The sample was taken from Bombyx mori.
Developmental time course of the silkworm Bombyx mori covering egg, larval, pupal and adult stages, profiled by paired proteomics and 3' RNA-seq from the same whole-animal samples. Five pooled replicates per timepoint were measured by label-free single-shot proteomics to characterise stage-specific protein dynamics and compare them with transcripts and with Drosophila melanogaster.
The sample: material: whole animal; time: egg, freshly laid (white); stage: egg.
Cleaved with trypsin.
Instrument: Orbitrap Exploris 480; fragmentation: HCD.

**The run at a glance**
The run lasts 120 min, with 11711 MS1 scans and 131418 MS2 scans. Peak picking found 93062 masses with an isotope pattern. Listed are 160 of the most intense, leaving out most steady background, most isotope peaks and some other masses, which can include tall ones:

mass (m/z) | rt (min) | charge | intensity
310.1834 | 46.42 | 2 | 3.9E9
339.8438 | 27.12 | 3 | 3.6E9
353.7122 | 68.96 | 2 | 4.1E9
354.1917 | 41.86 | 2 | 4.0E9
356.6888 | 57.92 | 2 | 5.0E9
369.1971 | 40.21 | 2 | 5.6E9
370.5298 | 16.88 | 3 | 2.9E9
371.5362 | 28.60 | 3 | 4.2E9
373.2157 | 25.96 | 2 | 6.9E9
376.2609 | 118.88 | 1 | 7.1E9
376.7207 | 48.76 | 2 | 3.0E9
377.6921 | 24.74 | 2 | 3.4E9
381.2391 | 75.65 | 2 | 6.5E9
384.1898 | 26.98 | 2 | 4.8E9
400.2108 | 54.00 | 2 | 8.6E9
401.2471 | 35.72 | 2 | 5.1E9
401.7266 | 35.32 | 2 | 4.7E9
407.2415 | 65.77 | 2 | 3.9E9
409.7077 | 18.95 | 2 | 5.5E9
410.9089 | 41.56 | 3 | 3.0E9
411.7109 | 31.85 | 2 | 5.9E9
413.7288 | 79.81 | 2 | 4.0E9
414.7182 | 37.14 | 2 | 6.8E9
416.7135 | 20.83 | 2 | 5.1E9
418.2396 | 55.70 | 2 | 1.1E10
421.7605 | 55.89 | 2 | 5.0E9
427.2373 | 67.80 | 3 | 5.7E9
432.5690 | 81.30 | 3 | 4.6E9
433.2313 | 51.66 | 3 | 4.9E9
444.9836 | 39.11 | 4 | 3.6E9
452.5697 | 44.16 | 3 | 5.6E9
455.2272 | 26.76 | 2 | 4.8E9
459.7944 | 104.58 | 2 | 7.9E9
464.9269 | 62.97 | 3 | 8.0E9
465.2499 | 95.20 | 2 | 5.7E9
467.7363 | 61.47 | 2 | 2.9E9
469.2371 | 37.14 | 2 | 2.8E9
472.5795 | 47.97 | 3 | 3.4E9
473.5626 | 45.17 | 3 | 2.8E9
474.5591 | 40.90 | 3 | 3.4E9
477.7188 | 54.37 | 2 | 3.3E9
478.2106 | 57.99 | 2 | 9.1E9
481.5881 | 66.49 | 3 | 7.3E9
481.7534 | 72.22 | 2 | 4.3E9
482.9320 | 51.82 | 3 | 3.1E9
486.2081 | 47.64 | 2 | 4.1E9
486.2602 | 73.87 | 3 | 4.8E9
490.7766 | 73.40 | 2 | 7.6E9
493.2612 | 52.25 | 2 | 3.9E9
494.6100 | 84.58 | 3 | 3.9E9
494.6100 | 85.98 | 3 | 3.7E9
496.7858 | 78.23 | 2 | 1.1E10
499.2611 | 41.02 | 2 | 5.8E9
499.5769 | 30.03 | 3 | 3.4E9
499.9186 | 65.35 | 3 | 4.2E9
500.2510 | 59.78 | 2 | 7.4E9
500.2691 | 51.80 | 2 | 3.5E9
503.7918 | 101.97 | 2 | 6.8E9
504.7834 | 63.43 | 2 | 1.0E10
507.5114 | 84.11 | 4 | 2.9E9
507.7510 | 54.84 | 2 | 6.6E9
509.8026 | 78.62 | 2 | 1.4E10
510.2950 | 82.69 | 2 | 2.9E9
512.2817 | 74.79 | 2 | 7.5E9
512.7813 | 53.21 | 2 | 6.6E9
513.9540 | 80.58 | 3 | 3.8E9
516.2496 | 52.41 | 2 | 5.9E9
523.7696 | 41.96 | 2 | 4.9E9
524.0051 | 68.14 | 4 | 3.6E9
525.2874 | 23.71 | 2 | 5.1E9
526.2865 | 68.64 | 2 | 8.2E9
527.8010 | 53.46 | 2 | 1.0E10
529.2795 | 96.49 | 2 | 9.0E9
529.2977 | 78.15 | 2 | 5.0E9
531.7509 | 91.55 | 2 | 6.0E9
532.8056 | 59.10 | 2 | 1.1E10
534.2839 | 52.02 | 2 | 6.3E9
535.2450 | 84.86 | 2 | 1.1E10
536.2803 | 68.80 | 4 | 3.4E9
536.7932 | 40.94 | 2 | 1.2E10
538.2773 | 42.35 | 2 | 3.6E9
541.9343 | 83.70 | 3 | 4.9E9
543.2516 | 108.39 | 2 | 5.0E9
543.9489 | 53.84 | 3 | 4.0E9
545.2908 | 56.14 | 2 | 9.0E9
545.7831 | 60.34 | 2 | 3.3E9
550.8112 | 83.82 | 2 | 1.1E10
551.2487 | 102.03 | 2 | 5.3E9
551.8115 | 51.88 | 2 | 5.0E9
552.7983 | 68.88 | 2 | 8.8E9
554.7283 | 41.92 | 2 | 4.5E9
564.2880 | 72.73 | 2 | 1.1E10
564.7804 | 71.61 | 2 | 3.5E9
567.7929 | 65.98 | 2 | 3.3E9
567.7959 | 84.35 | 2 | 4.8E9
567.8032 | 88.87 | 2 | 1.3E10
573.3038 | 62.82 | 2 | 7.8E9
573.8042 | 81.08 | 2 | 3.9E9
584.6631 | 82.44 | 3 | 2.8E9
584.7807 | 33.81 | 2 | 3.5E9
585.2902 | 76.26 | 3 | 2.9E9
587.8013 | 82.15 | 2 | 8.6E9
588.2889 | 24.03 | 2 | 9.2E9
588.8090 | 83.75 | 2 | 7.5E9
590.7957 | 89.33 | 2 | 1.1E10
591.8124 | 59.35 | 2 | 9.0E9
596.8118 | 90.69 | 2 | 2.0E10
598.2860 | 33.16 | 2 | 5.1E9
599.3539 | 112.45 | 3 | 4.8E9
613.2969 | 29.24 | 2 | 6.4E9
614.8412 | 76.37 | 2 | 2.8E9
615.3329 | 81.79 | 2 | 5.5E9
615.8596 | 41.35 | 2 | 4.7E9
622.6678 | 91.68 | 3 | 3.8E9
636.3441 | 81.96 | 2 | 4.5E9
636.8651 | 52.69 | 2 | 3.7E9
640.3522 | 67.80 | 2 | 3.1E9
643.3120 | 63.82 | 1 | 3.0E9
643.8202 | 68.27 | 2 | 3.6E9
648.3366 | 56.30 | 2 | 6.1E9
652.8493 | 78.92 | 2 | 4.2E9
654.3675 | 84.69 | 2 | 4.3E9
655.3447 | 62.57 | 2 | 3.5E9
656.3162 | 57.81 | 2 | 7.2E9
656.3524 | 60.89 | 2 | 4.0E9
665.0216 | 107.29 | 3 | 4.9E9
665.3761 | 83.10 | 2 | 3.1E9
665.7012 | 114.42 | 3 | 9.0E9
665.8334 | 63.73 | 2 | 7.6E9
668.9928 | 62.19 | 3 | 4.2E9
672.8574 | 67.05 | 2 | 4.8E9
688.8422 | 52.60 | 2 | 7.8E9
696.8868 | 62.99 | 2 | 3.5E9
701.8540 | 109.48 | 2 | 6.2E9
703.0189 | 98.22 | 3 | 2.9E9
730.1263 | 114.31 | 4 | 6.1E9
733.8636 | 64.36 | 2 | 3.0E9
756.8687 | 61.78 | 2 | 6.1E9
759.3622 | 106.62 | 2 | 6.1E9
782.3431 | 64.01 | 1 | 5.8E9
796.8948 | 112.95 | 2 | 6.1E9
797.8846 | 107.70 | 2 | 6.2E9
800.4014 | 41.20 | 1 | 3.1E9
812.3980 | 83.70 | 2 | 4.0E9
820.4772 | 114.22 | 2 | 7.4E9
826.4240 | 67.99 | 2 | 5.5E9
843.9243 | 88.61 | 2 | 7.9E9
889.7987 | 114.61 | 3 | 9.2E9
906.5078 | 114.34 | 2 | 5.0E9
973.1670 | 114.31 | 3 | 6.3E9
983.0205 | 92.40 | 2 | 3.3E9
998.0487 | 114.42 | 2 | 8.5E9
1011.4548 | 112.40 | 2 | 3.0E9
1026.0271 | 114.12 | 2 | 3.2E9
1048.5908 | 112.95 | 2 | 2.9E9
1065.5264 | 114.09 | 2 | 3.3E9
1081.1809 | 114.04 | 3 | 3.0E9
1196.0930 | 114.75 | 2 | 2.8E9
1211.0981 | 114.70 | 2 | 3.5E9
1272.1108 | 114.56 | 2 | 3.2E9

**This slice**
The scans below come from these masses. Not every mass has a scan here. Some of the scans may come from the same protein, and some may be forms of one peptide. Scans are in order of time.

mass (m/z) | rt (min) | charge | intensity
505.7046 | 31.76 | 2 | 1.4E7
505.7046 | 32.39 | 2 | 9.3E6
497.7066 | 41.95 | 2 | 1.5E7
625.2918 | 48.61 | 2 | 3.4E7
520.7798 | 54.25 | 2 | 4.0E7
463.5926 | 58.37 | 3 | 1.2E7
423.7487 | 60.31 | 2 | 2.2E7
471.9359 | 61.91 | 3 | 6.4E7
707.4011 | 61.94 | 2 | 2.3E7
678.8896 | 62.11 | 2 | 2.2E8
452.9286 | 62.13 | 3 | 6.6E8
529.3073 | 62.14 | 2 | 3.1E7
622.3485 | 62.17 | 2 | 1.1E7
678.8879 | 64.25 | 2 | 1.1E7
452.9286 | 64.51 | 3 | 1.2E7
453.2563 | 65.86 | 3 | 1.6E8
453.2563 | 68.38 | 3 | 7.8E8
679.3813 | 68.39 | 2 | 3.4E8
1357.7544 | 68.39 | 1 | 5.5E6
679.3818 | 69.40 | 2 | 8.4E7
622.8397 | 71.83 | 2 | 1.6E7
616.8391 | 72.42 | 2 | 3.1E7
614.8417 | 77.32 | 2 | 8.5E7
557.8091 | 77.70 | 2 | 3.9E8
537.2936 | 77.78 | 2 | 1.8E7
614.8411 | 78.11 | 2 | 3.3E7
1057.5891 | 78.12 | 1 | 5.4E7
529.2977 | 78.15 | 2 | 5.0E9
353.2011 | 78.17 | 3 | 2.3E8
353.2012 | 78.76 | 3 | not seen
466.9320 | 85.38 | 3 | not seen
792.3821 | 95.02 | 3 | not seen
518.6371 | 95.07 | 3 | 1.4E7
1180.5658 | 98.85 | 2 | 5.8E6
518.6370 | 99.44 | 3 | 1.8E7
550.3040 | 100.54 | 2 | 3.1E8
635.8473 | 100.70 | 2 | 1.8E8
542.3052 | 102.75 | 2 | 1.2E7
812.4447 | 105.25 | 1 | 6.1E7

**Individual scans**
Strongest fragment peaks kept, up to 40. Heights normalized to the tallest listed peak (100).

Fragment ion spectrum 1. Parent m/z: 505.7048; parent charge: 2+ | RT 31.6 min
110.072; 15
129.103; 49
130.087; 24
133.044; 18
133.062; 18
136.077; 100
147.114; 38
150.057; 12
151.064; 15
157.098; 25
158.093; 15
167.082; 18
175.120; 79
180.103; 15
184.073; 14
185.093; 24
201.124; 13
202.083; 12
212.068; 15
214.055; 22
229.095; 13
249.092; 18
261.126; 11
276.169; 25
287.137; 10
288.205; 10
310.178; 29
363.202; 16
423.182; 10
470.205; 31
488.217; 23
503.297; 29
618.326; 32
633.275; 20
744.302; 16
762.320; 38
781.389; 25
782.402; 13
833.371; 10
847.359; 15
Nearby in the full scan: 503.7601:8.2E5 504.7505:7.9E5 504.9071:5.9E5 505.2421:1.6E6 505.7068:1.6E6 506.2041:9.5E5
Explained peaks: y1 at 147.114; y2 at 310.178; y4 at 633.275; y5 at 762.320; b2 at 249.092; y1-H2O at 129.103; y1-NH3 at 130.087; y5-H2O at 744.302; b2-CH4SO at 185.093; C(cam) immonium at 133.044; Y immonium at 136.077
Sequence: TM(+15.99)EYC(+57.02)YK
Assignment confidence: very high
Alternatives: none
Protein: Low molecular mass lipoprotein PBMHP-12 (P09335) (or a close relative)

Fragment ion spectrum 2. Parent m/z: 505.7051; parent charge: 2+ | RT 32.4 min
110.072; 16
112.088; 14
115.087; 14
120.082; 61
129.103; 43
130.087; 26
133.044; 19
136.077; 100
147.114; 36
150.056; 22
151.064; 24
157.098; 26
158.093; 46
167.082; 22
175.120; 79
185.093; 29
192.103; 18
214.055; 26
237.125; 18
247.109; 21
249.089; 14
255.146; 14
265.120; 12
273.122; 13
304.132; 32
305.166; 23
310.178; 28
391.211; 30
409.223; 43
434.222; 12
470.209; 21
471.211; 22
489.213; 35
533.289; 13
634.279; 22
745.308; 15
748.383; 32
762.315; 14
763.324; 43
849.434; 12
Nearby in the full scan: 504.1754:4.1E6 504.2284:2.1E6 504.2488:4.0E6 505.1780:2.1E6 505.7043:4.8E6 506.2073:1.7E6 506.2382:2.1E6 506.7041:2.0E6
Same precursor as scan 1. The peaks in common include scan 1's b2, y1, y2 and y5.
Explained peaks: y1 at 147.114; y2 at 310.178; y3 at 470.209; y5 at 762.315; b2 at 249.089; y1-H2O at 129.103; y1-NH3 at 130.087; b2-CH4SO at 185.093; C(cam) immonium at 133.044; Y immonium at 136.077
Sequence: TM(+15.99)EYC(+57.02)YK
Assignment confidence: very high
Alternatives: none
Protein: Low molecular mass lipoprotein PBMHP-12 (P09335) (or a close relative)

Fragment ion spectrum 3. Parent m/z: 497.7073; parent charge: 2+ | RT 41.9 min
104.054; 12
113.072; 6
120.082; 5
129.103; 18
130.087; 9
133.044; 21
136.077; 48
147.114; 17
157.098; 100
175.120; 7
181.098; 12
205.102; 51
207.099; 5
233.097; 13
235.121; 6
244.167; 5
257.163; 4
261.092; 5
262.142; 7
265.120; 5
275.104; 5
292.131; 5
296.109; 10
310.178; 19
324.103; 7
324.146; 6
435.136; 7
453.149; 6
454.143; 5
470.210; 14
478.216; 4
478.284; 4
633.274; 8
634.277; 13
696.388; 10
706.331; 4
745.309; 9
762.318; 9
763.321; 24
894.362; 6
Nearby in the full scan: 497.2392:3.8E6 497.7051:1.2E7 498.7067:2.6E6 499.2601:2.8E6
Compared with scan 1, the neutral mass is about 16.00 Da lighter. Shared peaks include that scan's y1, y2, y4 and y5. Moved by the same mass: scan 1's b2 to 233.097.
Explained peaks: y1 at 147.114; y2 at 310.178; y3 at 470.210; y4 at 633.274; y5 at 762.318; b2 at 233.097; y1-H2O at 129.103; y1-NH3 at 130.087; a2 at 205.102; int. EYC(+57.02)-H2O at 435.136; int. EYC(+57.02) at 453.149; M immonium at 104.054; C(cam) immonium at 133.044; Y immonium at 136.077
Sequence: TMEYC(+57.02)YK
Assignment confidence: very high
Alternatives: none
Protein: Low molecular mass lipoprotein PBMHP-12 (P09335) (or a close relative)

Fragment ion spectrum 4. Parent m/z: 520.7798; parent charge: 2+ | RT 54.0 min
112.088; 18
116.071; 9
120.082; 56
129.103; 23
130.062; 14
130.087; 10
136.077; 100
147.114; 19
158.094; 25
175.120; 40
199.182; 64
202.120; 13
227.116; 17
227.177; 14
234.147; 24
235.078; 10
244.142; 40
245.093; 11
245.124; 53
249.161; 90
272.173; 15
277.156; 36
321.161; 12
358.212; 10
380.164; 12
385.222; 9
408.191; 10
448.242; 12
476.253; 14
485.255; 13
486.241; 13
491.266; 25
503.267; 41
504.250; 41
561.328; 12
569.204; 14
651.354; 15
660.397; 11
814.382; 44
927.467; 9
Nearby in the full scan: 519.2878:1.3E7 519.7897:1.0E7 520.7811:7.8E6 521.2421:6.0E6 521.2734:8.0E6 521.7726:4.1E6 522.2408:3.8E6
Explained peaks: y1 at 147.114; y6 at 651.354; y7 at 814.382; y8 at 927.467; b2 at 227.177; y1-H2O at 129.103; y1-NH3 at 130.087; a2 at 199.182; Y immonium at 136.077
Sequence: LIM(+31.99)AGNYVK
Assignment confidence: moderate
Alternatives: none
Protein: Low molecular mass lipoprotein PBMHP-12 (P09335), if the peptide is right

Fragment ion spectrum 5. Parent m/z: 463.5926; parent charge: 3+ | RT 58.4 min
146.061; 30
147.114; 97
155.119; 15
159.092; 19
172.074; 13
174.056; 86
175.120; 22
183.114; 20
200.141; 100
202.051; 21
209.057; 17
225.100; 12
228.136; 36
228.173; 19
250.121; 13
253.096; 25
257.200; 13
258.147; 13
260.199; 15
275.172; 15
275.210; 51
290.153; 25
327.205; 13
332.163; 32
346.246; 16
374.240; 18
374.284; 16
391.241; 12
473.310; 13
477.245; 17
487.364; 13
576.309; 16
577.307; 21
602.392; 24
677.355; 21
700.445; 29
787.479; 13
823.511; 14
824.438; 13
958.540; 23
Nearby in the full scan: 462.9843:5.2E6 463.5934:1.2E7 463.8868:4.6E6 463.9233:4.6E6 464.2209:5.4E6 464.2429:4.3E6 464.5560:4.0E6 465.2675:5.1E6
Explained peaks: y1 at 147.114; y2 at 275.210; y3 at 374.284; y4 at 487.364; y5 at 602.392; y7 at 787.479; y9 at 958.540; b2 at 332.163; y2-H2O at 257.200; W immonium at 159.092
Sequence: LW(+31.99)VGNGQDIVKK
Assignment confidence: high
Alternatives: none
Protein: Low molecular mass lipoprotein PBMHP-12 (P09335)

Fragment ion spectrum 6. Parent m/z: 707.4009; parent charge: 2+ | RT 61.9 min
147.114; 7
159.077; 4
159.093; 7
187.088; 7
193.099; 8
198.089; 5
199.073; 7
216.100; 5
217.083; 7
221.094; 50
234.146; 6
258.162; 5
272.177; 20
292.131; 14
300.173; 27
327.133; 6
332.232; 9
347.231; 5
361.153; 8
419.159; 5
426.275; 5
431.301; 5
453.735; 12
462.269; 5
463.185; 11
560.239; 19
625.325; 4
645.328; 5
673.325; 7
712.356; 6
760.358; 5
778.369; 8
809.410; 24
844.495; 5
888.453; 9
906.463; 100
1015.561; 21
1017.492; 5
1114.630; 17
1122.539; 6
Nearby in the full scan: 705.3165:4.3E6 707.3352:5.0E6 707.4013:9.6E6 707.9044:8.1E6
Explained peaks: y1 at 147.114; y2 at 332.232; y3 at 431.301; y7 at 844.495; y9 at 1015.561; y10 at 1114.630; b2 at 300.173; a2 at 272.177; W immonium at 159.093
Sequence: LWVGNGQDIVK(+57.02)K
Assignment confidence: high
Alternatives: none
Protein: Low molecular mass lipoprotein PBMHP-12 (P09335)

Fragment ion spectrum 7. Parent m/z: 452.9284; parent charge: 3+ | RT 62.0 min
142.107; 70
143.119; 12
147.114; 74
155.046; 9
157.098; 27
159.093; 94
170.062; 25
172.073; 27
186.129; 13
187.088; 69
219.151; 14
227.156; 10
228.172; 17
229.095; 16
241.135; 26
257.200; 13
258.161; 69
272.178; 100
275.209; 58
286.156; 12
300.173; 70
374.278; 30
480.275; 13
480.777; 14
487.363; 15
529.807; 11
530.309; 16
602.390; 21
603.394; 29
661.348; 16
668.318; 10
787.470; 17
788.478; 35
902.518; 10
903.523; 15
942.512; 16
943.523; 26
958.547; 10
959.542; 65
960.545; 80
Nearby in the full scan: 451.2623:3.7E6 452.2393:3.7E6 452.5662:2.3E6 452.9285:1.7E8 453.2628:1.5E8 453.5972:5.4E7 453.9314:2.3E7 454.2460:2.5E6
Compared with scan 6, this peptide measures about 57.02 Da lighter. Recurring here: scan 6's b2 and y1. Shifted by that mass: scan 6's y2 to 275.209, y3 to 374.278, y7 to 787.470.
Explained peaks: y1 at 147.114; y2 at 275.209; y3 at 374.278; y4 at 487.363; y5 at 602.390; y7 at 787.470; b2 at 300.173; y2-H2O at 257.200; a2 at 272.178; int. GNG at 229.095; W immonium at 159.093
Sequence: LWVGNGQDIVKK
Assignment confidence: very high
Alternatives: none
Protein: Low molecular mass lipoprotein PBMHP-12 (P09335)

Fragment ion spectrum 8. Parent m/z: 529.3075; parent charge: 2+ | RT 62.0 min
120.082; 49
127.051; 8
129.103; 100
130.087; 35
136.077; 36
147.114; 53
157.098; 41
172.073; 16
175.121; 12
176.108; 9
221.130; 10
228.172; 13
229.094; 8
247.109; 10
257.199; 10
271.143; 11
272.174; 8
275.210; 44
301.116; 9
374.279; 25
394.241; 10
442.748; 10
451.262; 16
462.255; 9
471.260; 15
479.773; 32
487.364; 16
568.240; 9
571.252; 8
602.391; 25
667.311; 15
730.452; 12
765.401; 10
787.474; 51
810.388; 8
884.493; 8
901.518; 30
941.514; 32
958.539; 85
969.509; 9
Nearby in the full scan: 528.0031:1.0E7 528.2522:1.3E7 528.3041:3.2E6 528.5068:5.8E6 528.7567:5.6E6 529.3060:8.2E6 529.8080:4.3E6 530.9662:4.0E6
Compared with scan 7, the neutral mass is about 299.16 Da lighter. The two peak together, so the shorter may have broken off the longer in the ion source. The peaks in common include that scan's y1, y2, y3, y4, y5 and y7.
Explained peaks: y1 at 147.114; y2 at 275.210; y3 at 374.279; y4 at 487.364; y5 at 602.391; y6 at 730.452; y7 at 787.474; y7(2+) at 394.241; y8 at 901.518; y8(2+) at 451.262; y9 at 958.539; y9(2+) at 479.773; b2 at 157.098; b3 at 271.143; b6 at 571.252; y1-NH3 at 130.087; y2-H2O at 257.199; y8-NH3 at 884.493; y8-NH3(2+) at 442.748; y9-NH3 at 941.514; y9-NH3(2+) at 471.260; b7-NH3 at 667.311; b8-H2O at 765.401; a2 at 129.103; int. GN at 172.073; int. VK at 228.172; int. GNG at 229.094; int. GQD at 301.116
Sequence: VGNGQDIVKK
Assignment confidence: very high
Alternatives: none
Protein: Low molecular mass lipoprotein PBMHP-12 (P09335)

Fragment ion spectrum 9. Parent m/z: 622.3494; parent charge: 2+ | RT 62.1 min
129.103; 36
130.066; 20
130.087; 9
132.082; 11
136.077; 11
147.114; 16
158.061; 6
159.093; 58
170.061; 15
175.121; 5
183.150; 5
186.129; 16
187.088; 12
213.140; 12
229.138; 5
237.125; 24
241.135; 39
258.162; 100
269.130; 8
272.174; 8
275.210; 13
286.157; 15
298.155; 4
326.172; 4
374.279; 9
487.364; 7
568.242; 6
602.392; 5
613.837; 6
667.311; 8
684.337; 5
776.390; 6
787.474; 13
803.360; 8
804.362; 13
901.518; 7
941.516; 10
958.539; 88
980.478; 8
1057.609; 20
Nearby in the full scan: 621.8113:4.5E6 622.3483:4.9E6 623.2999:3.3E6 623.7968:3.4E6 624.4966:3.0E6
Compared with scan 7, the neutral mass is about 113.08 Da lighter. The peaks in common include that scan's y1, y2, y3, y4, y5 and y7.
Explained peaks: y1 at 147.114; y2 at 275.210; y3 at 374.279; y4 at 487.364; y5 at 602.392; y7 at 787.474; y8 at 901.518; y9 at 958.539; y10 at 1057.609; b2 at 286.157; y1-H2O at 129.103; y1-NH3 at 130.087; y9-NH3 at 941.516; a2 at 258.162; prec-NH3(2+) at 613.837; W immonium at 159.093
Sequence: WVGNGQDIVKK
Assignment confidence: very high
Alternatives: none
Protein: Low molecular mass lipoprotein PBMHP-12 (P09335)

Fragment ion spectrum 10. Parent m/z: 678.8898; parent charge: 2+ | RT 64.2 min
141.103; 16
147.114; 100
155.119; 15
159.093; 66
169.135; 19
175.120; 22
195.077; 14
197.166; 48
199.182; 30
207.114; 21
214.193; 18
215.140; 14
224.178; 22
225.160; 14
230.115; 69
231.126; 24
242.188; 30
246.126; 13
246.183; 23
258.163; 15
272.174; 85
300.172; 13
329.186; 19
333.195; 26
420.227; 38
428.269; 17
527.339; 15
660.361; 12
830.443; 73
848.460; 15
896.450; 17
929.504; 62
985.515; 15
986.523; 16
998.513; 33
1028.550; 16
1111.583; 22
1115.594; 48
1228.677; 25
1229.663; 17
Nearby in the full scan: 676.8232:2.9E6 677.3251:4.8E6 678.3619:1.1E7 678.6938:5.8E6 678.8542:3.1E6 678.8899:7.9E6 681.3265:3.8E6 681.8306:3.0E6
Explained peaks: y1 at 147.114; y2 at 246.183; y8 at 830.443; y9 at 929.504; y10 at 1115.594; y11 at 1228.677; b2 at 242.188; b3 at 428.269; b4 at 527.339; b9 at 998.513; b2-H2O at 224.178; b2-NH3 at 225.160; a2 at 214.193; int. LW at 300.172; W immonium at 159.093
Sequence: KLWVGNGQDIVK
Assignment confidence: very high
Alternatives: none
Protein: Low molecular mass lipoprotein PBMHP-12 (P09335)

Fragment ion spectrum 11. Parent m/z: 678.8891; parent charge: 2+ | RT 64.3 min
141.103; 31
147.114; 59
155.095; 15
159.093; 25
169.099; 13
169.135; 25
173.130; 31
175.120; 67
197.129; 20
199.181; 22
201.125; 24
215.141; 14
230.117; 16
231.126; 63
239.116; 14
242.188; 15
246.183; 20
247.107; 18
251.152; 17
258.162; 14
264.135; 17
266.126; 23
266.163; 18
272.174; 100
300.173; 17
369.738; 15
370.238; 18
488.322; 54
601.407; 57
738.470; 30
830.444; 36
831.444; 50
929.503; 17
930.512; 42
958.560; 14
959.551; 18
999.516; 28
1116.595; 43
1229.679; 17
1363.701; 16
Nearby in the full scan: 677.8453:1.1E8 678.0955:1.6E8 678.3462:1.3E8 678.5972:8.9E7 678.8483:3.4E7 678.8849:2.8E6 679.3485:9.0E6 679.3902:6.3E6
The same precursor as scan 10 and at about the same time. Recurring here: scan 10's b2, y1, y2, y8 and y9.
Explained peaks: y1 at 147.114; y2 at 246.183; y8 at 830.444; y9 at 929.503; b2 at 242.188; W immonium at 159.093
Sequence: KLWVGNGQDIVK
Assignment confidence: moderate
Alternatives: none
Protein: Low molecular mass lipoprotein PBMHP-12 (P09335), if the peptide is right

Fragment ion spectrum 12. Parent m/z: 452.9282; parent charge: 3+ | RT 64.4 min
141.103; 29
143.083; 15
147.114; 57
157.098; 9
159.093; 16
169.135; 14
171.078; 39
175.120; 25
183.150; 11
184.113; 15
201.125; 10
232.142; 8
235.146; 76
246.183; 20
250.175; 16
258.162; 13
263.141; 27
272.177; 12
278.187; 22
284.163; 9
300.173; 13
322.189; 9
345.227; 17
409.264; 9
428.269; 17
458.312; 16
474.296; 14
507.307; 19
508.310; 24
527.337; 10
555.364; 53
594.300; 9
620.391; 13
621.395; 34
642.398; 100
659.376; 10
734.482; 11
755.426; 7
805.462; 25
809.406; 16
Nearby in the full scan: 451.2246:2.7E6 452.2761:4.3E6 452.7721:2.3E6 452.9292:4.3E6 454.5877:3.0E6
Same neutral mass as scan 10, in a different charge state and at about the same time. Recurring here: that scan's b3, b4, y1 and y2.
Explained peaks: y1 at 147.114; y2 at 246.183; y4 at 474.296; y6 at 659.376; b3 at 428.269; b4 at 527.337; b7 at 755.426; W immonium at 159.093
Sequence: KLWVGNGQDIVK
Assignment confidence: very high
Alternatives: none
Protein: Low molecular mass lipoprotein PBMHP-12 (P09335)

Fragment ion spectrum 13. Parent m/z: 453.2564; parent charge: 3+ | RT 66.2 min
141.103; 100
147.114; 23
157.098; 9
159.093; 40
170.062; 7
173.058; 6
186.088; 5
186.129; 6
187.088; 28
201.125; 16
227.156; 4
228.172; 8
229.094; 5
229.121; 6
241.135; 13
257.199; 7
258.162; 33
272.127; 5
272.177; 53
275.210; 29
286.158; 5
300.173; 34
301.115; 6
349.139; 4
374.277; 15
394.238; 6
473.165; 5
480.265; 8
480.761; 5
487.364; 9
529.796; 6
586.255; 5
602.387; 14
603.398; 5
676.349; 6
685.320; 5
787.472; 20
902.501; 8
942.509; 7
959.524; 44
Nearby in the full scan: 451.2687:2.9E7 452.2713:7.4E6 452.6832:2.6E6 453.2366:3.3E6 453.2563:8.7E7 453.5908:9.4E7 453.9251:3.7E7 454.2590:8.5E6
Compared with scan 7, this peptide measures about 0.98 Da heavier. Recurring here: scan 7's b2, y1, y2, y3, y4, y5 and y7.
Explained peaks: y1 at 147.114; y2 at 275.210; y3 at 374.277; y4 at 487.364; y5 at 602.387; y7 at 787.472; y7(2+) at 394.238; y8 at 902.501; y9 at 959.524; y9(2+) at 480.265; y10(2+) at 529.796; b2 at 300.173; y2-H2O at 257.199; a2 at 272.177; int. VG at 157.098; int. GN(+0.98) at 173.058; int. GQ at 186.088; int. DI-CO at 201.125; int. VK at 228.172; int. DI at 229.121; int. WV-CO at 258.162; int. VGN(+0.98) at 272.127; int. WV at 286.158; int. N(+0.98)GQ at 301.115; W immonium at 159.093
Sequence: LWVGN(+0.98)GQDIVKK
Assignment confidence: very high
Alternatives: none
Protein: Low molecular mass lipoprotein PBMHP-12 (P09335)

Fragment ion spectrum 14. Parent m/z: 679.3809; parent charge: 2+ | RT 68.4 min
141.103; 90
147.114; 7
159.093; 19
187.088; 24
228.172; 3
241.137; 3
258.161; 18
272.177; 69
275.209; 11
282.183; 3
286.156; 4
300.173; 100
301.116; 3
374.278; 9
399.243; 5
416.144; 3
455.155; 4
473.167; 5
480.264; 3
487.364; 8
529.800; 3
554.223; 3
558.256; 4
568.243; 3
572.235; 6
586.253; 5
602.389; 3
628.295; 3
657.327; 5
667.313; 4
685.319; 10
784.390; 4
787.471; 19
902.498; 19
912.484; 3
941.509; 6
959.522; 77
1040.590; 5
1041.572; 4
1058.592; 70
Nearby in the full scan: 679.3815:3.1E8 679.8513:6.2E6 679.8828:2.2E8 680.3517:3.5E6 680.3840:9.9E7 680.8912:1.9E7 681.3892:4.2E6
Same neutral mass as scan 13, in a different charge state, but 2 min later. Recurring here: that scan's y3, y4, y5, y7, y8, y9, y9(2+) and y10(2+).
Explained peaks: y1 at 147.114; y2 at 275.209; y3 at 374.278; y4 at 487.364; y5 at 602.389; y7 at 787.471; y8 at 902.498; y9 at 959.522; y9(2+) at 480.264; y10 at 1058.592; y10(2+) at 529.800; b2 at 300.173; b3 at 399.243; y9-H2O at 941.509; y10-H2O at 1040.590; y10-NH3 at 1041.572; a2 at 272.177; int. VK at 228.172; int. WV-CO at 258.161; int. WV at 286.156; int. N(+0.98)GQ at 301.116; int. N(+0.98)GQD at 416.144; W immonium at 159.093
Sequence: LWVGN(+0.98)GQDIVKK
Assignment confidence: very high
Alternatives: none
Protein: Low molecular mass lipoprotein PBMHP-12 (P09335)

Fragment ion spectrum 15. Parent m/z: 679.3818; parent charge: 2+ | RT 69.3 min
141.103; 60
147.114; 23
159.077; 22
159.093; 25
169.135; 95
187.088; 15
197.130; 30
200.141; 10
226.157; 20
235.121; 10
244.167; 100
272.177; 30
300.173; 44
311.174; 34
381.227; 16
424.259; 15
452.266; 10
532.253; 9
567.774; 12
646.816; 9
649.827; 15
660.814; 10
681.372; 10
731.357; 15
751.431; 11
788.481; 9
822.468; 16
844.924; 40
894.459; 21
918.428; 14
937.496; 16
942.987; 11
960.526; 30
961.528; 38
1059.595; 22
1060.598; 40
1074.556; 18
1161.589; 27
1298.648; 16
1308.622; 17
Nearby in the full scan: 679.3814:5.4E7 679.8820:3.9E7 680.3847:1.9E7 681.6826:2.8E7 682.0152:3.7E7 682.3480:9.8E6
Explained peaks: no assignments
Sequence: no peptide assigned

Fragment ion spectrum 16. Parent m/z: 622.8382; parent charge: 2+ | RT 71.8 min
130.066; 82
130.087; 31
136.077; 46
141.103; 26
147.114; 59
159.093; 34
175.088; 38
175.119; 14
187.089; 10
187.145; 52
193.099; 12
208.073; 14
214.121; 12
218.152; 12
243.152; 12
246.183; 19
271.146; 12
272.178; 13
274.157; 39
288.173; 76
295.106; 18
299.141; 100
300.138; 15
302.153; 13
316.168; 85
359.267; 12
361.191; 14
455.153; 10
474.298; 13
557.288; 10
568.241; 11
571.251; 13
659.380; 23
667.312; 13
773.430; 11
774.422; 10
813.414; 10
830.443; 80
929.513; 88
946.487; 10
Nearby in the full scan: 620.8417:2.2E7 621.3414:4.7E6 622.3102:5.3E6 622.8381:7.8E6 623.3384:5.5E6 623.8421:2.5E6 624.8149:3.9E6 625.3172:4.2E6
Relative to scan 12, this peptide measures about 112.10 Da lighter. Recurring here: scan 12's y1, y2, y4 and y6. Moved by the same mass: scan 12's b3 to 316.168 (b2 here).
Explained peaks: y1 at 147.114; y2 at 246.183; y3 at 359.267; y4 at 474.298; y6 at 659.380; y8 at 830.443; y9 at 929.513; b2 at 316.168; y1-NH3 at 130.087; y8-NH3 at 813.414; y10-H2O(2+) at 557.288; a2 at 288.173; int. W(+15.99)V-CO at 274.157; int. W(+15.99)V at 302.153; W immonium at 159.093
Sequence: LW(+15.99)VGNGQDIVK
Assignment confidence: moderate
Alternatives: none
Protein: Low molecular mass lipoprotein PBMHP-12 (P09335), if the peptide is right

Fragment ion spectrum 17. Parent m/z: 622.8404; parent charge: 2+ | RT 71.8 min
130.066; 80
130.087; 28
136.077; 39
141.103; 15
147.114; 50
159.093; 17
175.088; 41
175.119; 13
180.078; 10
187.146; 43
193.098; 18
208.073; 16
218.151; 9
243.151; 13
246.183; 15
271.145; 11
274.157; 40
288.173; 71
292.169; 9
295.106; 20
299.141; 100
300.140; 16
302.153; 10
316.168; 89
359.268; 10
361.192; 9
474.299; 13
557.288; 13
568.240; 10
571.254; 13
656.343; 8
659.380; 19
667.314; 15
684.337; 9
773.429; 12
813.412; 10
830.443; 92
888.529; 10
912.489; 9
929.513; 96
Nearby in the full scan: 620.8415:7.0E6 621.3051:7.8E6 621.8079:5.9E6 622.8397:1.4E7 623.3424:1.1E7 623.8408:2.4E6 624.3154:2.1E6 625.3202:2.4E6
Against scan 12, this peptide measures about 112.10 Da lighter. The peaks in common include that scan's y1, y2, y4 and y6. Shifted by that mass: scan 12's b3 to 316.168 (b2 here).
Explained peaks: y1 at 147.114; y2 at 246.183; y3 at 359.268; y4 at 474.299; y6 at 659.380; y7 at 773.429; y8 at 830.443; y9 at 929.513; b2 at 316.168; y1-NH3 at 130.087; y8-NH3 at 813.412; y9-NH3 at 912.489; y10-H2O(2+) at 557.288; a2 at 288.173; int. W(+15.99)V-CO at 274.157; int. W(+15.99)V at 302.153; W immonium at 159.093
Sequence: LW(+15.99)VGNGQDIVK
Assignment confidence: moderate
Alternatives: none
Protein: Low molecular mass lipoprotein PBMHP-12 (P09335), if the peptide is right

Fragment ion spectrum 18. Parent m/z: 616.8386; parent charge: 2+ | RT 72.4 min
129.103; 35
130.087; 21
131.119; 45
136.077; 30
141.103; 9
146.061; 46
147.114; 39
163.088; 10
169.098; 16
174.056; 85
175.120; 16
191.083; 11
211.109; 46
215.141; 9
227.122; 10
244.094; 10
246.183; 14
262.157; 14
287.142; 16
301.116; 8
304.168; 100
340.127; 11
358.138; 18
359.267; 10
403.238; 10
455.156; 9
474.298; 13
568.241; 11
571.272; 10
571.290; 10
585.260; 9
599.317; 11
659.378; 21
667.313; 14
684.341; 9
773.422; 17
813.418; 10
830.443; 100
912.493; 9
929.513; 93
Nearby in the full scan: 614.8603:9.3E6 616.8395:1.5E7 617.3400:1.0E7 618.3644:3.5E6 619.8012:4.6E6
Compared with scan 12, the neutral mass is about 124.10 Da lighter. Recurring here: scan 12's y1, y2, y4 and y6. Moved by the same mass: scan 12's b3 to 304.168 (b2 here), b4 to 403.238 (b3 here).
Explained peaks: y1 at 147.114; y2 at 246.183; y3 at 359.267; y4 at 474.298; y6 at 659.378; y7 at 773.422; y8 at 830.443; y9 at 929.513; b2 at 304.168; b3 at 403.238; y1-H2O at 129.103; y1-NH3 at 130.087; y8-NH3 at 813.418; y9-NH3 at 912.493; int. QD at 244.094; int. GQD at 301.116
Sequence: LW(+3.99)VGNGQDIVK
Assignment confidence: high
Alternatives: none
Protein: Low molecular mass lipoprotein PBMHP-12 (P09335)

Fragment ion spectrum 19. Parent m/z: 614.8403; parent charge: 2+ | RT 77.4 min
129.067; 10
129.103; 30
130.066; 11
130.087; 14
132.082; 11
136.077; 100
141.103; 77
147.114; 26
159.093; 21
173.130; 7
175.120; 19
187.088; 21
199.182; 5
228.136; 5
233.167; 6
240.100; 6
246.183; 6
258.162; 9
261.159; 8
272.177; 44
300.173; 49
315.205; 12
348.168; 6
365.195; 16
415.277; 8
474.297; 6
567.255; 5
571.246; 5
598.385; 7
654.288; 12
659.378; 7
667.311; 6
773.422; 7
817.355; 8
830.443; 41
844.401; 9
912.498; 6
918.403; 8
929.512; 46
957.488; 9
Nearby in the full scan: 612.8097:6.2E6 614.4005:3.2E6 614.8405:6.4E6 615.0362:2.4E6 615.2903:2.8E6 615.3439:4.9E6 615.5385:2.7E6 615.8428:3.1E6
Against scan 18, this peptide measures about 4.00 Da lighter. Recurring here: that scan's y1, y2, y4, y6, y7, y8 and y9. Shifted by that mass: that scan's b2 to 300.173.
Explained peaks: y1 at 147.114; y2 at 246.183; y4 at 474.297; y6 at 659.378; y7 at 773.422; y8 at 830.443; y9 at 929.512; b2 at 300.173; y1-H2O at 129.103; y1-NH3 at 130.087; a2 at 272.177; W immonium at 159.093
Sequence: LWVGNGQDIVK
Assignment confidence: very high
Alternatives: none
Protein: Low molecular mass lipoprotein PBMHP-12 (P09335)

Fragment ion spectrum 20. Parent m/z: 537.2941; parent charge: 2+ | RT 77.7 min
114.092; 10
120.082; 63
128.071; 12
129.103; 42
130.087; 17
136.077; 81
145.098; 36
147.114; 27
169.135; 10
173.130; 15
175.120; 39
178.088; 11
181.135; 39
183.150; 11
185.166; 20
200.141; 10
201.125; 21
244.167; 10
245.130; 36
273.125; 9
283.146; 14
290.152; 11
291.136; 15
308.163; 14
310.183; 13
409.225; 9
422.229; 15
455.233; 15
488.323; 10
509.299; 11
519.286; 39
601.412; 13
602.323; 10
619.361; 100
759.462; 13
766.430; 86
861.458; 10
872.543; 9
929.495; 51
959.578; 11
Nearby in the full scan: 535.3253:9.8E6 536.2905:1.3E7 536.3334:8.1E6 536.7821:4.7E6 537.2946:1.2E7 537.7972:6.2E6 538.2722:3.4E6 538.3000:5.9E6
Explained peaks: no assignments
Sequence: none found

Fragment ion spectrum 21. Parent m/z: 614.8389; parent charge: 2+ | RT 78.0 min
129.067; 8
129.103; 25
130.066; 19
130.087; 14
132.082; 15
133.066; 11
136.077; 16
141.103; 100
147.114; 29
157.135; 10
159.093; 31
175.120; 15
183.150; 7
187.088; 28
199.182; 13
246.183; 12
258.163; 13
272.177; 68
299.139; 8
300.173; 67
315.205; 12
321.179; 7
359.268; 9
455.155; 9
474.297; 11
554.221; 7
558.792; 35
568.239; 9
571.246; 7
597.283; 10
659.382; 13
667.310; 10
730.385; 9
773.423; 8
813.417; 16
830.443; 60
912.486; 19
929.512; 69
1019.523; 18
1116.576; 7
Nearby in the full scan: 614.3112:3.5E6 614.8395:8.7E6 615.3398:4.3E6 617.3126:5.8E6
The same precursor as scan 19. Shared peaks include scan 19's b2, y1, y2, y4, y6, y7, y8 and y9.
Explained peaks: y1 at 147.114; y2 at 246.183; y3 at 359.268; y4 at 474.297; y6 at 659.382; y7 at 773.423; y8 at 830.443; y9 at 929.512; b2 at 300.173; y1-H2O at 129.103; y1-NH3 at 130.087; y8-NH3 at 813.417; y9-NH3 at 912.486; a2 at 272.177; W immonium at 159.093
Sequence: LWVGNGQDIVK
Assignment confidence: very high
Alternatives: none
Protein: Low molecular mass lipoprotein PBMHP-12 (P09335)

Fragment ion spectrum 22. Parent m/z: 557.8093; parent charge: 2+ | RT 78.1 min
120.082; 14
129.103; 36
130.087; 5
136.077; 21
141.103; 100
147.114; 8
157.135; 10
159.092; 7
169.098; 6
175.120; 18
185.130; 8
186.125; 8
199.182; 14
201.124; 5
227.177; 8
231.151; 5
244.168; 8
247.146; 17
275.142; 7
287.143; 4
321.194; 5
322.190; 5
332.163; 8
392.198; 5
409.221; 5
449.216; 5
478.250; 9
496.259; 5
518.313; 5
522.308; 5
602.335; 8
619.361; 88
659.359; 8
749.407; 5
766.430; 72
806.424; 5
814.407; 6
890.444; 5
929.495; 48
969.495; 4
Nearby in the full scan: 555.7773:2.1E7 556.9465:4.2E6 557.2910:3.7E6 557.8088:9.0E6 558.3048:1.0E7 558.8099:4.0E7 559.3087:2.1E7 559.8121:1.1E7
Explained peaks: y1 at 175.120; y2 at 322.190; y3 at 409.221; y4 at 522.308; y5 at 619.361; y6 at 766.430; y7 at 929.495; b1 at 186.125; b3 at 496.259; y3-NH3 at 392.198; y5-NH3 at 602.335; y6-NH3 at 749.407; b2-NH3 at 332.163; b3-H2O at 478.250; a2 at 321.194; int. LS at 201.124; F immonium at 120.082; Y immonium at 136.077
Sequence: (+57.02)-KYFPLSFR
Assignment confidence: low
Alternatives: K(+57.02)YFPLSFR [low]
Protein: Low molecular mass lipoprotein PBMHP-12 (P09335)

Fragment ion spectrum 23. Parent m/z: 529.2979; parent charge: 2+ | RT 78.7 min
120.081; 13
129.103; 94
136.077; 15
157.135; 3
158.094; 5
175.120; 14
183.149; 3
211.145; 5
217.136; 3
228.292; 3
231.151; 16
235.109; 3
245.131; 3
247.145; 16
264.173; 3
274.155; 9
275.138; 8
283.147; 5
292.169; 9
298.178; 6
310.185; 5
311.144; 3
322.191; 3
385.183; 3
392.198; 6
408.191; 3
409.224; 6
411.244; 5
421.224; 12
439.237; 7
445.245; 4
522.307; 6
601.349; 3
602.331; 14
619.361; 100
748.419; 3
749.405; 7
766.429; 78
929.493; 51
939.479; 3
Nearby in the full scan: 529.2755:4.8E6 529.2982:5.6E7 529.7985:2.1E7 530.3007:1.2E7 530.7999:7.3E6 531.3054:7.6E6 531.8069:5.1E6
Explained peaks: y1 at 175.120; y2 at 322.191; y3 at 409.224; y4 at 522.307; y5 at 619.361; y5(2+) at 310.185; y6 at 766.429; y7 at 929.493; b2 at 292.169; b3 at 439.237; y1-NH3 at 158.094; y3-NH3 at 392.198; y5-H2O at 601.349; y5-NH3 at 602.331; y6-H2O at 748.419; y6-NH3 at 749.405; b2-H2O at 274.155; b2-NH3 at 275.138; b3-H2O at 421.224; a2 at 264.173; a3 at 411.244; int. PL-CO at 183.149; int. PL at 211.145; int. FP-CO at 217.136; int. SF at 235.109; int. FP at 245.131; int. YF-CO at 283.147; int. PLS at 298.178; int. YF at 311.144; int. FPLS at 445.245; F immonium at 120.081; Y immonium at 136.077
Sequence: KYFPLSFR
Assignment confidence: very high
Alternatives: none
Protein: Low molecular mass lipoprotein PBMHP-12 (P09335)

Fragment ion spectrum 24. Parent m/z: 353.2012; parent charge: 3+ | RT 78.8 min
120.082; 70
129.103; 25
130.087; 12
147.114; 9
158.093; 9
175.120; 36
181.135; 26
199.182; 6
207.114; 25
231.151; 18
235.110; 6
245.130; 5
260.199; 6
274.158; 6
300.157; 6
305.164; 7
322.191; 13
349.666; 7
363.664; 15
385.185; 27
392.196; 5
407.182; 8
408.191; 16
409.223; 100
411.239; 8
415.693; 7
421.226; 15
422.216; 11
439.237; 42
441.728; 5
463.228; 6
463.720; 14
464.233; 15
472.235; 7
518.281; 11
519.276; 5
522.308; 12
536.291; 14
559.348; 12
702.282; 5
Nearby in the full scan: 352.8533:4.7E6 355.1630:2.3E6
Same neutral mass as scan 23, at another charge and at about the same time. Shared peaks include scan 23's b3, y1, y2, y3 and y4.
Explained peaks: y1 at 175.120; y2 at 322.191; y3 at 409.223; y4 at 522.308; b3 at 439.237; b4 at 536.291; y1-NH3 at 158.093; y2-NH3 at 305.164; y3-NH3 at 392.196; b2-H2O at 274.158; b3-H2O at 421.226; b4-H2O at 518.281; a3 at 411.239; int. SF-CO at 207.114; int. SF at 235.110; int. FP at 245.130; F immonium at 120.082
Sequence: KYFPLSFR
Assignment confidence: very high
Alternatives: none
Protein: Low molecular mass lipoprotein PBMHP-12 (P09335)

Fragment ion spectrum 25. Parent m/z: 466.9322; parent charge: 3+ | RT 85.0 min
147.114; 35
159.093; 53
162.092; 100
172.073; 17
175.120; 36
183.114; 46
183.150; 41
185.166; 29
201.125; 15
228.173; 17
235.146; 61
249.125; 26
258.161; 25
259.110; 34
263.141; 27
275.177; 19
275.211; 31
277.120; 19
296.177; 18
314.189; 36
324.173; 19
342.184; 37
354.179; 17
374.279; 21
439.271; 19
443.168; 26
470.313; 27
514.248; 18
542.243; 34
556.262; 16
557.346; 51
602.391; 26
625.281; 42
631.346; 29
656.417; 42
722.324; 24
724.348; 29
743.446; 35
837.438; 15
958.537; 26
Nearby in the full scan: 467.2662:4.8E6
Compared with scan 7, the neutral mass is about 42.01 Da heavier. The peaks in common include scan 7's y1, y2, y3 and y5. Moved by the same mass: that scan's b2 to 342.184.
Explained peaks: y1 at 147.114; y2 at 275.211; y3 at 374.279; y5 at 602.391; y9 at 958.537; b2 at 342.184; b2-H2O at 324.173; a2 at 314.189; W immonium at 159.093
Sequence: (+42.01)-LWVGNGQDIVKK
Assignment confidence: high
Alternatives: none
Protein: Low molecular mass lipoprotein PBMHP-12 (P09335)

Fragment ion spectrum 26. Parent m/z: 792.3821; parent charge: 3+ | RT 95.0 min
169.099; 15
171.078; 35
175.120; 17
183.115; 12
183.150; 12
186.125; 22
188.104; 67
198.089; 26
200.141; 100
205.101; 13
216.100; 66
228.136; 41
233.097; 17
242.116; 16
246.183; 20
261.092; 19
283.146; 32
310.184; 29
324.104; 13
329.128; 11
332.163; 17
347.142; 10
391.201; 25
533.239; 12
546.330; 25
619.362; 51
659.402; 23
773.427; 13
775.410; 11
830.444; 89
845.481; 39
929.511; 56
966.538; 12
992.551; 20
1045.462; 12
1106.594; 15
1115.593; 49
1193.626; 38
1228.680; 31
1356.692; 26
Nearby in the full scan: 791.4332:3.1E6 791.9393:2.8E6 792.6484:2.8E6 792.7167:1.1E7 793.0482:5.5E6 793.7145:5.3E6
Explained peaks: y2 at 246.183; y7 at 773.427; y8 at 830.444; y9 at 929.511; y10 at 1115.593; y11 at 1228.680; b2 at 216.100; b3 at 347.142; b2-H2O at 198.089; b3-H2O at 329.128; a2 at 188.104
Sequence: NTMEYC(+57.02)YK(+57.02)LWVGNGQDIVK
Assignment confidence: very low
Alternatives: none
Protein: Low molecular mass lipoprotein PBMHP-12 (P09335), if the peptide is right

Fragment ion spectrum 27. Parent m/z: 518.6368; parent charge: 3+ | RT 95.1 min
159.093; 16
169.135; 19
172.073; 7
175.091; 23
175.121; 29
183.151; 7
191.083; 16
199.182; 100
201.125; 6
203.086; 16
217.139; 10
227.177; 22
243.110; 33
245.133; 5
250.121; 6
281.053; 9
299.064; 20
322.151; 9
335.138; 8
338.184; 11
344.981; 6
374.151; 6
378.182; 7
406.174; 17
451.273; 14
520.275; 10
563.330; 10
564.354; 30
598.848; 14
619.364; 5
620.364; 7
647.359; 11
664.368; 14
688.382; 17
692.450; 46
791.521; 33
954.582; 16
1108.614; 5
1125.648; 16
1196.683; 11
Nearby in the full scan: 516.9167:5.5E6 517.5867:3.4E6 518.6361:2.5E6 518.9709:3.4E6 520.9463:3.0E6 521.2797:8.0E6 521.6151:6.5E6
Explained peaks: y1 at 175.121; y2 at 338.184; y3 at 451.273; y4 at 564.354; y5 at 692.450; y6 at 791.521; y7 at 954.582; y9 at 1125.648; y9(2+) at 563.330; y10 at 1196.683; y10(2+) at 598.848; y11(2+) at 664.368; b2 at 227.177; y9-NH3 at 1108.614; a2 at 199.182; int. GN at 172.073; int. MA-CO at 175.091; int. MA at 203.086; int. IM-CO at 217.139; int. AGN at 243.110; int. IM at 245.133; int. GNY at 335.138; int. MAGN at 374.151; int. AGNY at 406.174
Sequence: LIMAGNYVKIIYR
Assignment confidence: low
Alternatives: LIMAGNYVKLIYR [low]
Protein: Low molecular mass lipoprotein PBMHP-12 (P09335)

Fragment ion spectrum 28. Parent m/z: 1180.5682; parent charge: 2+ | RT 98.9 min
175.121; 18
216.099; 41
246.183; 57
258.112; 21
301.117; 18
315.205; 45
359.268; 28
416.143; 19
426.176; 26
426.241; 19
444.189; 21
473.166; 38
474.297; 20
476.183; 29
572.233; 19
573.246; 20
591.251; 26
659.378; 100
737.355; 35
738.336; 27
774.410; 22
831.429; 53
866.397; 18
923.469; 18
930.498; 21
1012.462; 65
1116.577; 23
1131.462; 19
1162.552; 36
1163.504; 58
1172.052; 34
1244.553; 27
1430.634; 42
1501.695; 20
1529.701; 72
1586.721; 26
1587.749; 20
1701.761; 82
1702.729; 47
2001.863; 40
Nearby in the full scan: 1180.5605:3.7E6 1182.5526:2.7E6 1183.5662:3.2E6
Explained peaks: y2 at 246.183; y3 at 359.268; y4 at 474.297; y6 at 659.378; b2 at 216.099; b4 at 476.183; b13 at 1701.761; b16 at 2001.863; prec-NH3(2+) at 1172.052; int. GQD at 301.117
Sequence: NTMEYC(+57.02)YK(+42.01)LWVGNGQDIVK
Assignment confidence: very low
Alternatives: none
Protein: Low molecular mass lipoprotein PBMHP-12 (P09335), if the peptide is right

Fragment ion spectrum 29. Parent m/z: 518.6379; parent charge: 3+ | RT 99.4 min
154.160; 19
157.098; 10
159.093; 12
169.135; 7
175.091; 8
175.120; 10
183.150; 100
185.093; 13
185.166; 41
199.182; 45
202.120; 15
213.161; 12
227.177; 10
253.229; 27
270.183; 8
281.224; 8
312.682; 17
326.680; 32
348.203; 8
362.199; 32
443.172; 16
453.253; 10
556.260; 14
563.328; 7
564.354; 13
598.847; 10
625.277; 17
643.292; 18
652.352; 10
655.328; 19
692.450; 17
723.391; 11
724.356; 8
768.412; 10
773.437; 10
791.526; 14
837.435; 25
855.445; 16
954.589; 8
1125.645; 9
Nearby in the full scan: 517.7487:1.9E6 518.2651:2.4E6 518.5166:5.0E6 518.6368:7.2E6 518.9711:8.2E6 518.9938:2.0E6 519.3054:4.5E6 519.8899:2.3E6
Explained peaks: y1 at 175.120; y4 at 564.354; y5 at 692.450; y6 at 791.526; y7 at 954.589; y9 at 1125.645; y9(2+) at 563.328; y10(2+) at 598.847; b2 at 227.177; a2 at 199.182
Sequence: LIMAGNYVKIIYR
Assignment confidence: low
Alternatives: LIMAGNYVKLIYR [low]
Protein: Low molecular mass lipoprotein PBMHP-12 (P09335)

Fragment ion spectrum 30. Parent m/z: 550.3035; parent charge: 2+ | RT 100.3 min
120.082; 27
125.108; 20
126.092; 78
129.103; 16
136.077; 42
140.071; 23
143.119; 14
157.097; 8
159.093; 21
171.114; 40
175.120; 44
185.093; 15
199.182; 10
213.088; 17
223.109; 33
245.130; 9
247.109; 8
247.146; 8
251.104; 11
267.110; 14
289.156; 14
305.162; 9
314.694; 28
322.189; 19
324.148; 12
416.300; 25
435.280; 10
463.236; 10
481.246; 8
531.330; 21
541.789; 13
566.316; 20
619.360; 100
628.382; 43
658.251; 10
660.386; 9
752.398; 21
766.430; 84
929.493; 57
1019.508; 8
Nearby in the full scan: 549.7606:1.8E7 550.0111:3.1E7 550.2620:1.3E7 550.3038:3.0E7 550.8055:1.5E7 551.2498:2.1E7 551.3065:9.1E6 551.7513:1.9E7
Relative to scan 24, this peptide measures about 42.01 Da heavier. Shared peaks include that scan's y1 and y2. Shifted by that mass: that scan's b3 to 481.246.
Explained peaks: y1 at 175.120; y2 at 322.189; y5 at 619.360; y6 at 766.430; y7 at 929.493; b1 at 171.114; b3 at 481.246; y2-NH3 at 305.162; b3-H2O at 463.236; a1 at 143.119; prec-NH3(2+) at 541.789; int. FP at 245.130; F immonium at 120.082; Y immonium at 136.077
Sequence: (+42.01)-KYFPLSFR
Assignment confidence: high
Alternatives: none
Protein: Low molecular mass lipoprotein PBMHP-12 (P09335)

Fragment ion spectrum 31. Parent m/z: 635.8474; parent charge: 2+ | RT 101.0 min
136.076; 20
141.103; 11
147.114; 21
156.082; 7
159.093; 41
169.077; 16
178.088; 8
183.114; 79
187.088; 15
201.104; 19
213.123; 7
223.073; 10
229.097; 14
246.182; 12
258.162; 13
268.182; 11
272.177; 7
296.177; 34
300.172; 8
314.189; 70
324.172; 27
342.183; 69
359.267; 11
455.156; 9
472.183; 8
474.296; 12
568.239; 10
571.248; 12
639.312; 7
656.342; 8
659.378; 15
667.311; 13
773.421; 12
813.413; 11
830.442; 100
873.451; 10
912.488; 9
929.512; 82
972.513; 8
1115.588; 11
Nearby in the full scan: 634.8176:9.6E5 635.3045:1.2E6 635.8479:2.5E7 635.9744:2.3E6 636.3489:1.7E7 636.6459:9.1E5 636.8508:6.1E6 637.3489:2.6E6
Relative to scan 19, this peptide measures about 42.01 Da heavier. Recurring here: that scan's y1, y2, y4, y6, y7, y8 and y9. Shifted by that mass: scan 19's b2 to 342.183.
Explained peaks: y1 at 147.114; y2 at 246.182; y3 at 359.267; y4 at 474.296; y6 at 659.378; y7 at 773.421; y8 at 830.442; y9 at 929.512; y10 at 1115.588; b2 at 342.183; y8-NH3 at 813.413; y9-NH3 at 912.488; b2-H2O at 324.172; a2 at 314.189; int. GNG at 229.097; W immonium at 159.093
Sequence: (+42.01)-LWVGNGQDIVK
Assignment confidence: moderate
Alternatives: none
Protein: Low molecular mass lipoprotein PBMHP-12 (P09335), if the peptide is right

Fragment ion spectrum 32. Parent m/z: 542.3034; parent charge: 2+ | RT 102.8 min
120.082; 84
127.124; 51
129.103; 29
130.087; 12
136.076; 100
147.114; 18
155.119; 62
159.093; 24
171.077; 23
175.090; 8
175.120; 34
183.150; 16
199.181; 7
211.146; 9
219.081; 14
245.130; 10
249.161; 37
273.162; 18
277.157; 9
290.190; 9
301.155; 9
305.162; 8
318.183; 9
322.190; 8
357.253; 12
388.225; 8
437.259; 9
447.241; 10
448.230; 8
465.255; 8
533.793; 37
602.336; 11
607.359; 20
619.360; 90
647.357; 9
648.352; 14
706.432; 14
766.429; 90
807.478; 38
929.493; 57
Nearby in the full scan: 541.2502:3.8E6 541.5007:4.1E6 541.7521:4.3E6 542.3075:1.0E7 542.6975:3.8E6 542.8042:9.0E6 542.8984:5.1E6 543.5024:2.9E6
Relative to scan 24, the neutral mass is about 26.01 Da heavier. Shared peaks include scan 24's y1 and y2. Shifted by that mass: that scan's b3 to 465.255.
Explained peaks: y1 at 175.120; y2 at 322.190; y5 at 619.360; y6 at 766.429; y7 at 929.493; b1 at 155.119; b2 at 318.183; b3 at 465.255; y2-NH3 at 305.162; y5-NH3 at 602.336; b2-NH3 at 301.155; b3-H2O at 447.241; b3-NH3 at 448.230; a1 at 127.124; a2 at 290.190; a3 at 437.259; prec-NH3(2+) at 533.793; int. PL-CO at 183.150; int. PL at 211.146; int. FP at 245.130; F immonium at 120.082; Y immonium at 136.076
Sequence: (+26.02)-KYFPLSFR
Assignment confidence: high
Alternatives: none
Protein: Low molecular mass lipoprotein PBMHP-12 (P09335)

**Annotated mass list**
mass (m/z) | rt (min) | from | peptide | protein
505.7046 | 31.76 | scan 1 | TM(+15.99)EYC(+57.02)YK | Low molecular mass lipoprotein PBMHP-12 (P09335) (or a close relative)
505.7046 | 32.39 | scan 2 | TM(+15.99)EYC(+57.02)YK | Low molecular mass lipoprotein PBMHP-12 (P09335) (or a close relative)
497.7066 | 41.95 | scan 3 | TMEYC(+57.02)YK | Low molecular mass lipoprotein PBMHP-12 (P09335) (or a close relative)
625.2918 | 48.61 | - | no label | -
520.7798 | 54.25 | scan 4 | LIM(+31.99)AGNYVK (uncertain) | Low molecular mass lipoprotein PBMHP-12 (P09335), if the peptide is right
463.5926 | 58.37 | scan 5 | LW(+31.99)VGNGQDIVKK | Low molecular mass lipoprotein PBMHP-12 (P09335)
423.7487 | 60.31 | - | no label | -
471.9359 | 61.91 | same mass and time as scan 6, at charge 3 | LWVGNGQDIVK(+57.02)K | Low molecular mass lipoprotein PBMHP-12 (P09335)
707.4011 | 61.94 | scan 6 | LWVGNGQDIVK(+57.02)K | Low molecular mass lipoprotein PBMHP-12 (P09335)
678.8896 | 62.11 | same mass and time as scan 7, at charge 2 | LWVGNGQDIVKK | Low molecular mass lipoprotein PBMHP-12 (P09335)
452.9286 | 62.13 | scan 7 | LWVGNGQDIVKK | Low molecular mass lipoprotein PBMHP-12 (P09335)
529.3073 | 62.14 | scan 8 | VGNGQDIVKK | Low molecular mass lipoprotein PBMHP-12 (P09335)
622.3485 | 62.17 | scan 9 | WVGNGQDIVKK | Low molecular mass lipoprotein PBMHP-12 (P09335)
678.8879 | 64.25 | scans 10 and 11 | KLWVGNGQDIVK | Low molecular mass lipoprotein PBMHP-12 (P09335)
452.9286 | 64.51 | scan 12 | KLWVGNGQDIVK | Low molecular mass lipoprotein PBMHP-12 (P09335)
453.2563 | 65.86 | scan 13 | LWVGN(+0.98)GQDIVKK | Low molecular mass lipoprotein PBMHP-12 (P09335)
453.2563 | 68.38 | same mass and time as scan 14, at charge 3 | LWVGN(+0.98)GQDIVKK | Low molecular mass lipoprotein PBMHP-12 (P09335)
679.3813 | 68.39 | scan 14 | LWVGN(+0.98)GQDIVKK | Low molecular mass lipoprotein PBMHP-12 (P09335)
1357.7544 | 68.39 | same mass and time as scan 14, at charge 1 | LWVGN(+0.98)GQDIVKK | Low molecular mass lipoprotein PBMHP-12 (P09335)
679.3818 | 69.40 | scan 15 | no label | -
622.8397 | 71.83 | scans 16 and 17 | LW(+15.99)VGNGQDIVK (uncertain) | Low molecular mass lipoprotein PBMHP-12 (P09335), if the peptide is right
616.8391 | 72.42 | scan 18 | LW(+3.99)VGNGQDIVK | Low molecular mass lipoprotein PBMHP-12 (P09335)
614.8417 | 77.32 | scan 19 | LWVGNGQDIVK | Low molecular mass lipoprotein PBMHP-12 (P09335)
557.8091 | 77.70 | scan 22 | (+57.02)-KYFPLSFR (site uncertain) | Low molecular mass lipoprotein PBMHP-12 (P09335)
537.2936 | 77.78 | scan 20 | no label | -
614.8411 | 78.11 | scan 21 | LWVGNGQDIVK | Low molecular mass lipoprotein PBMHP-12 (P09335)
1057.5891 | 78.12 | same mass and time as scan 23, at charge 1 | KYFPLSFR | Low molecular mass lipoprotein PBMHP-12 (P09335)
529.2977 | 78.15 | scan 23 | KYFPLSFR | Low molecular mass lipoprotein PBMHP-12 (P09335)
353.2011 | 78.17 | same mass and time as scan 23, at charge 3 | KYFPLSFR | Low molecular mass lipoprotein PBMHP-12 (P09335)
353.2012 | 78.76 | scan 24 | KYFPLSFR | Low molecular mass lipoprotein PBMHP-12 (P09335)
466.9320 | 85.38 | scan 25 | (+42.01)-LWVGNGQDIVKK | Low molecular mass lipoprotein PBMHP-12 (P09335)
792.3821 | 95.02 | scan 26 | NTMEYC(+57.02)YK(+57.02)LWVGNGQDIVK (only a guess) | Low molecular mass lipoprotein PBMHP-12 (P09335), if the peptide is right
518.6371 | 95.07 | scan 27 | LIMAGNYVKIIYR (I or L uncertain) | Low molecular mass lipoprotein PBMHP-12 (P09335)
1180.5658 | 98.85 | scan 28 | NTMEYC(+57.02)YK(+42.01)LWVGNGQDIVK (only a guess) | Low molecular mass lipoprotein PBMHP-12 (P09335), if the peptide is right
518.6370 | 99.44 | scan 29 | LIMAGNYVKIIYR (I or L uncertain) | Low molecular mass lipoprotein PBMHP-12 (P09335)
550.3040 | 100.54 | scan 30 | (+42.01)-KYFPLSFR | Low molecular mass lipoprotein PBMHP-12 (P09335)
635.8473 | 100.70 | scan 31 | (+42.01)-LWVGNGQDIVK (uncertain) | Low molecular mass lipoprotein PBMHP-12 (P09335), if the peptide is right
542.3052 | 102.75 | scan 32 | (+26.02)-KYFPLSFR | Low molecular mass lipoprotein PBMHP-12 (P09335)
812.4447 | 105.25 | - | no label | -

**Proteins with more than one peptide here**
- Scans 1, 2, 3, 5, 6, 7, 8, 9, 10, 12, 13, 14, 18, 19, 21, 22, 23, 24, 25, 27, 29, 30 and 32: 8 peptides of Low molecular mass lipoprotein PBMHP-12 (P09335). These scans cover residues 80-118 of its 264 residues. 1 of the peptides could also come from a close relative. Scans 4, 11, 16, 17, 26, 28 and 31 may belong here too.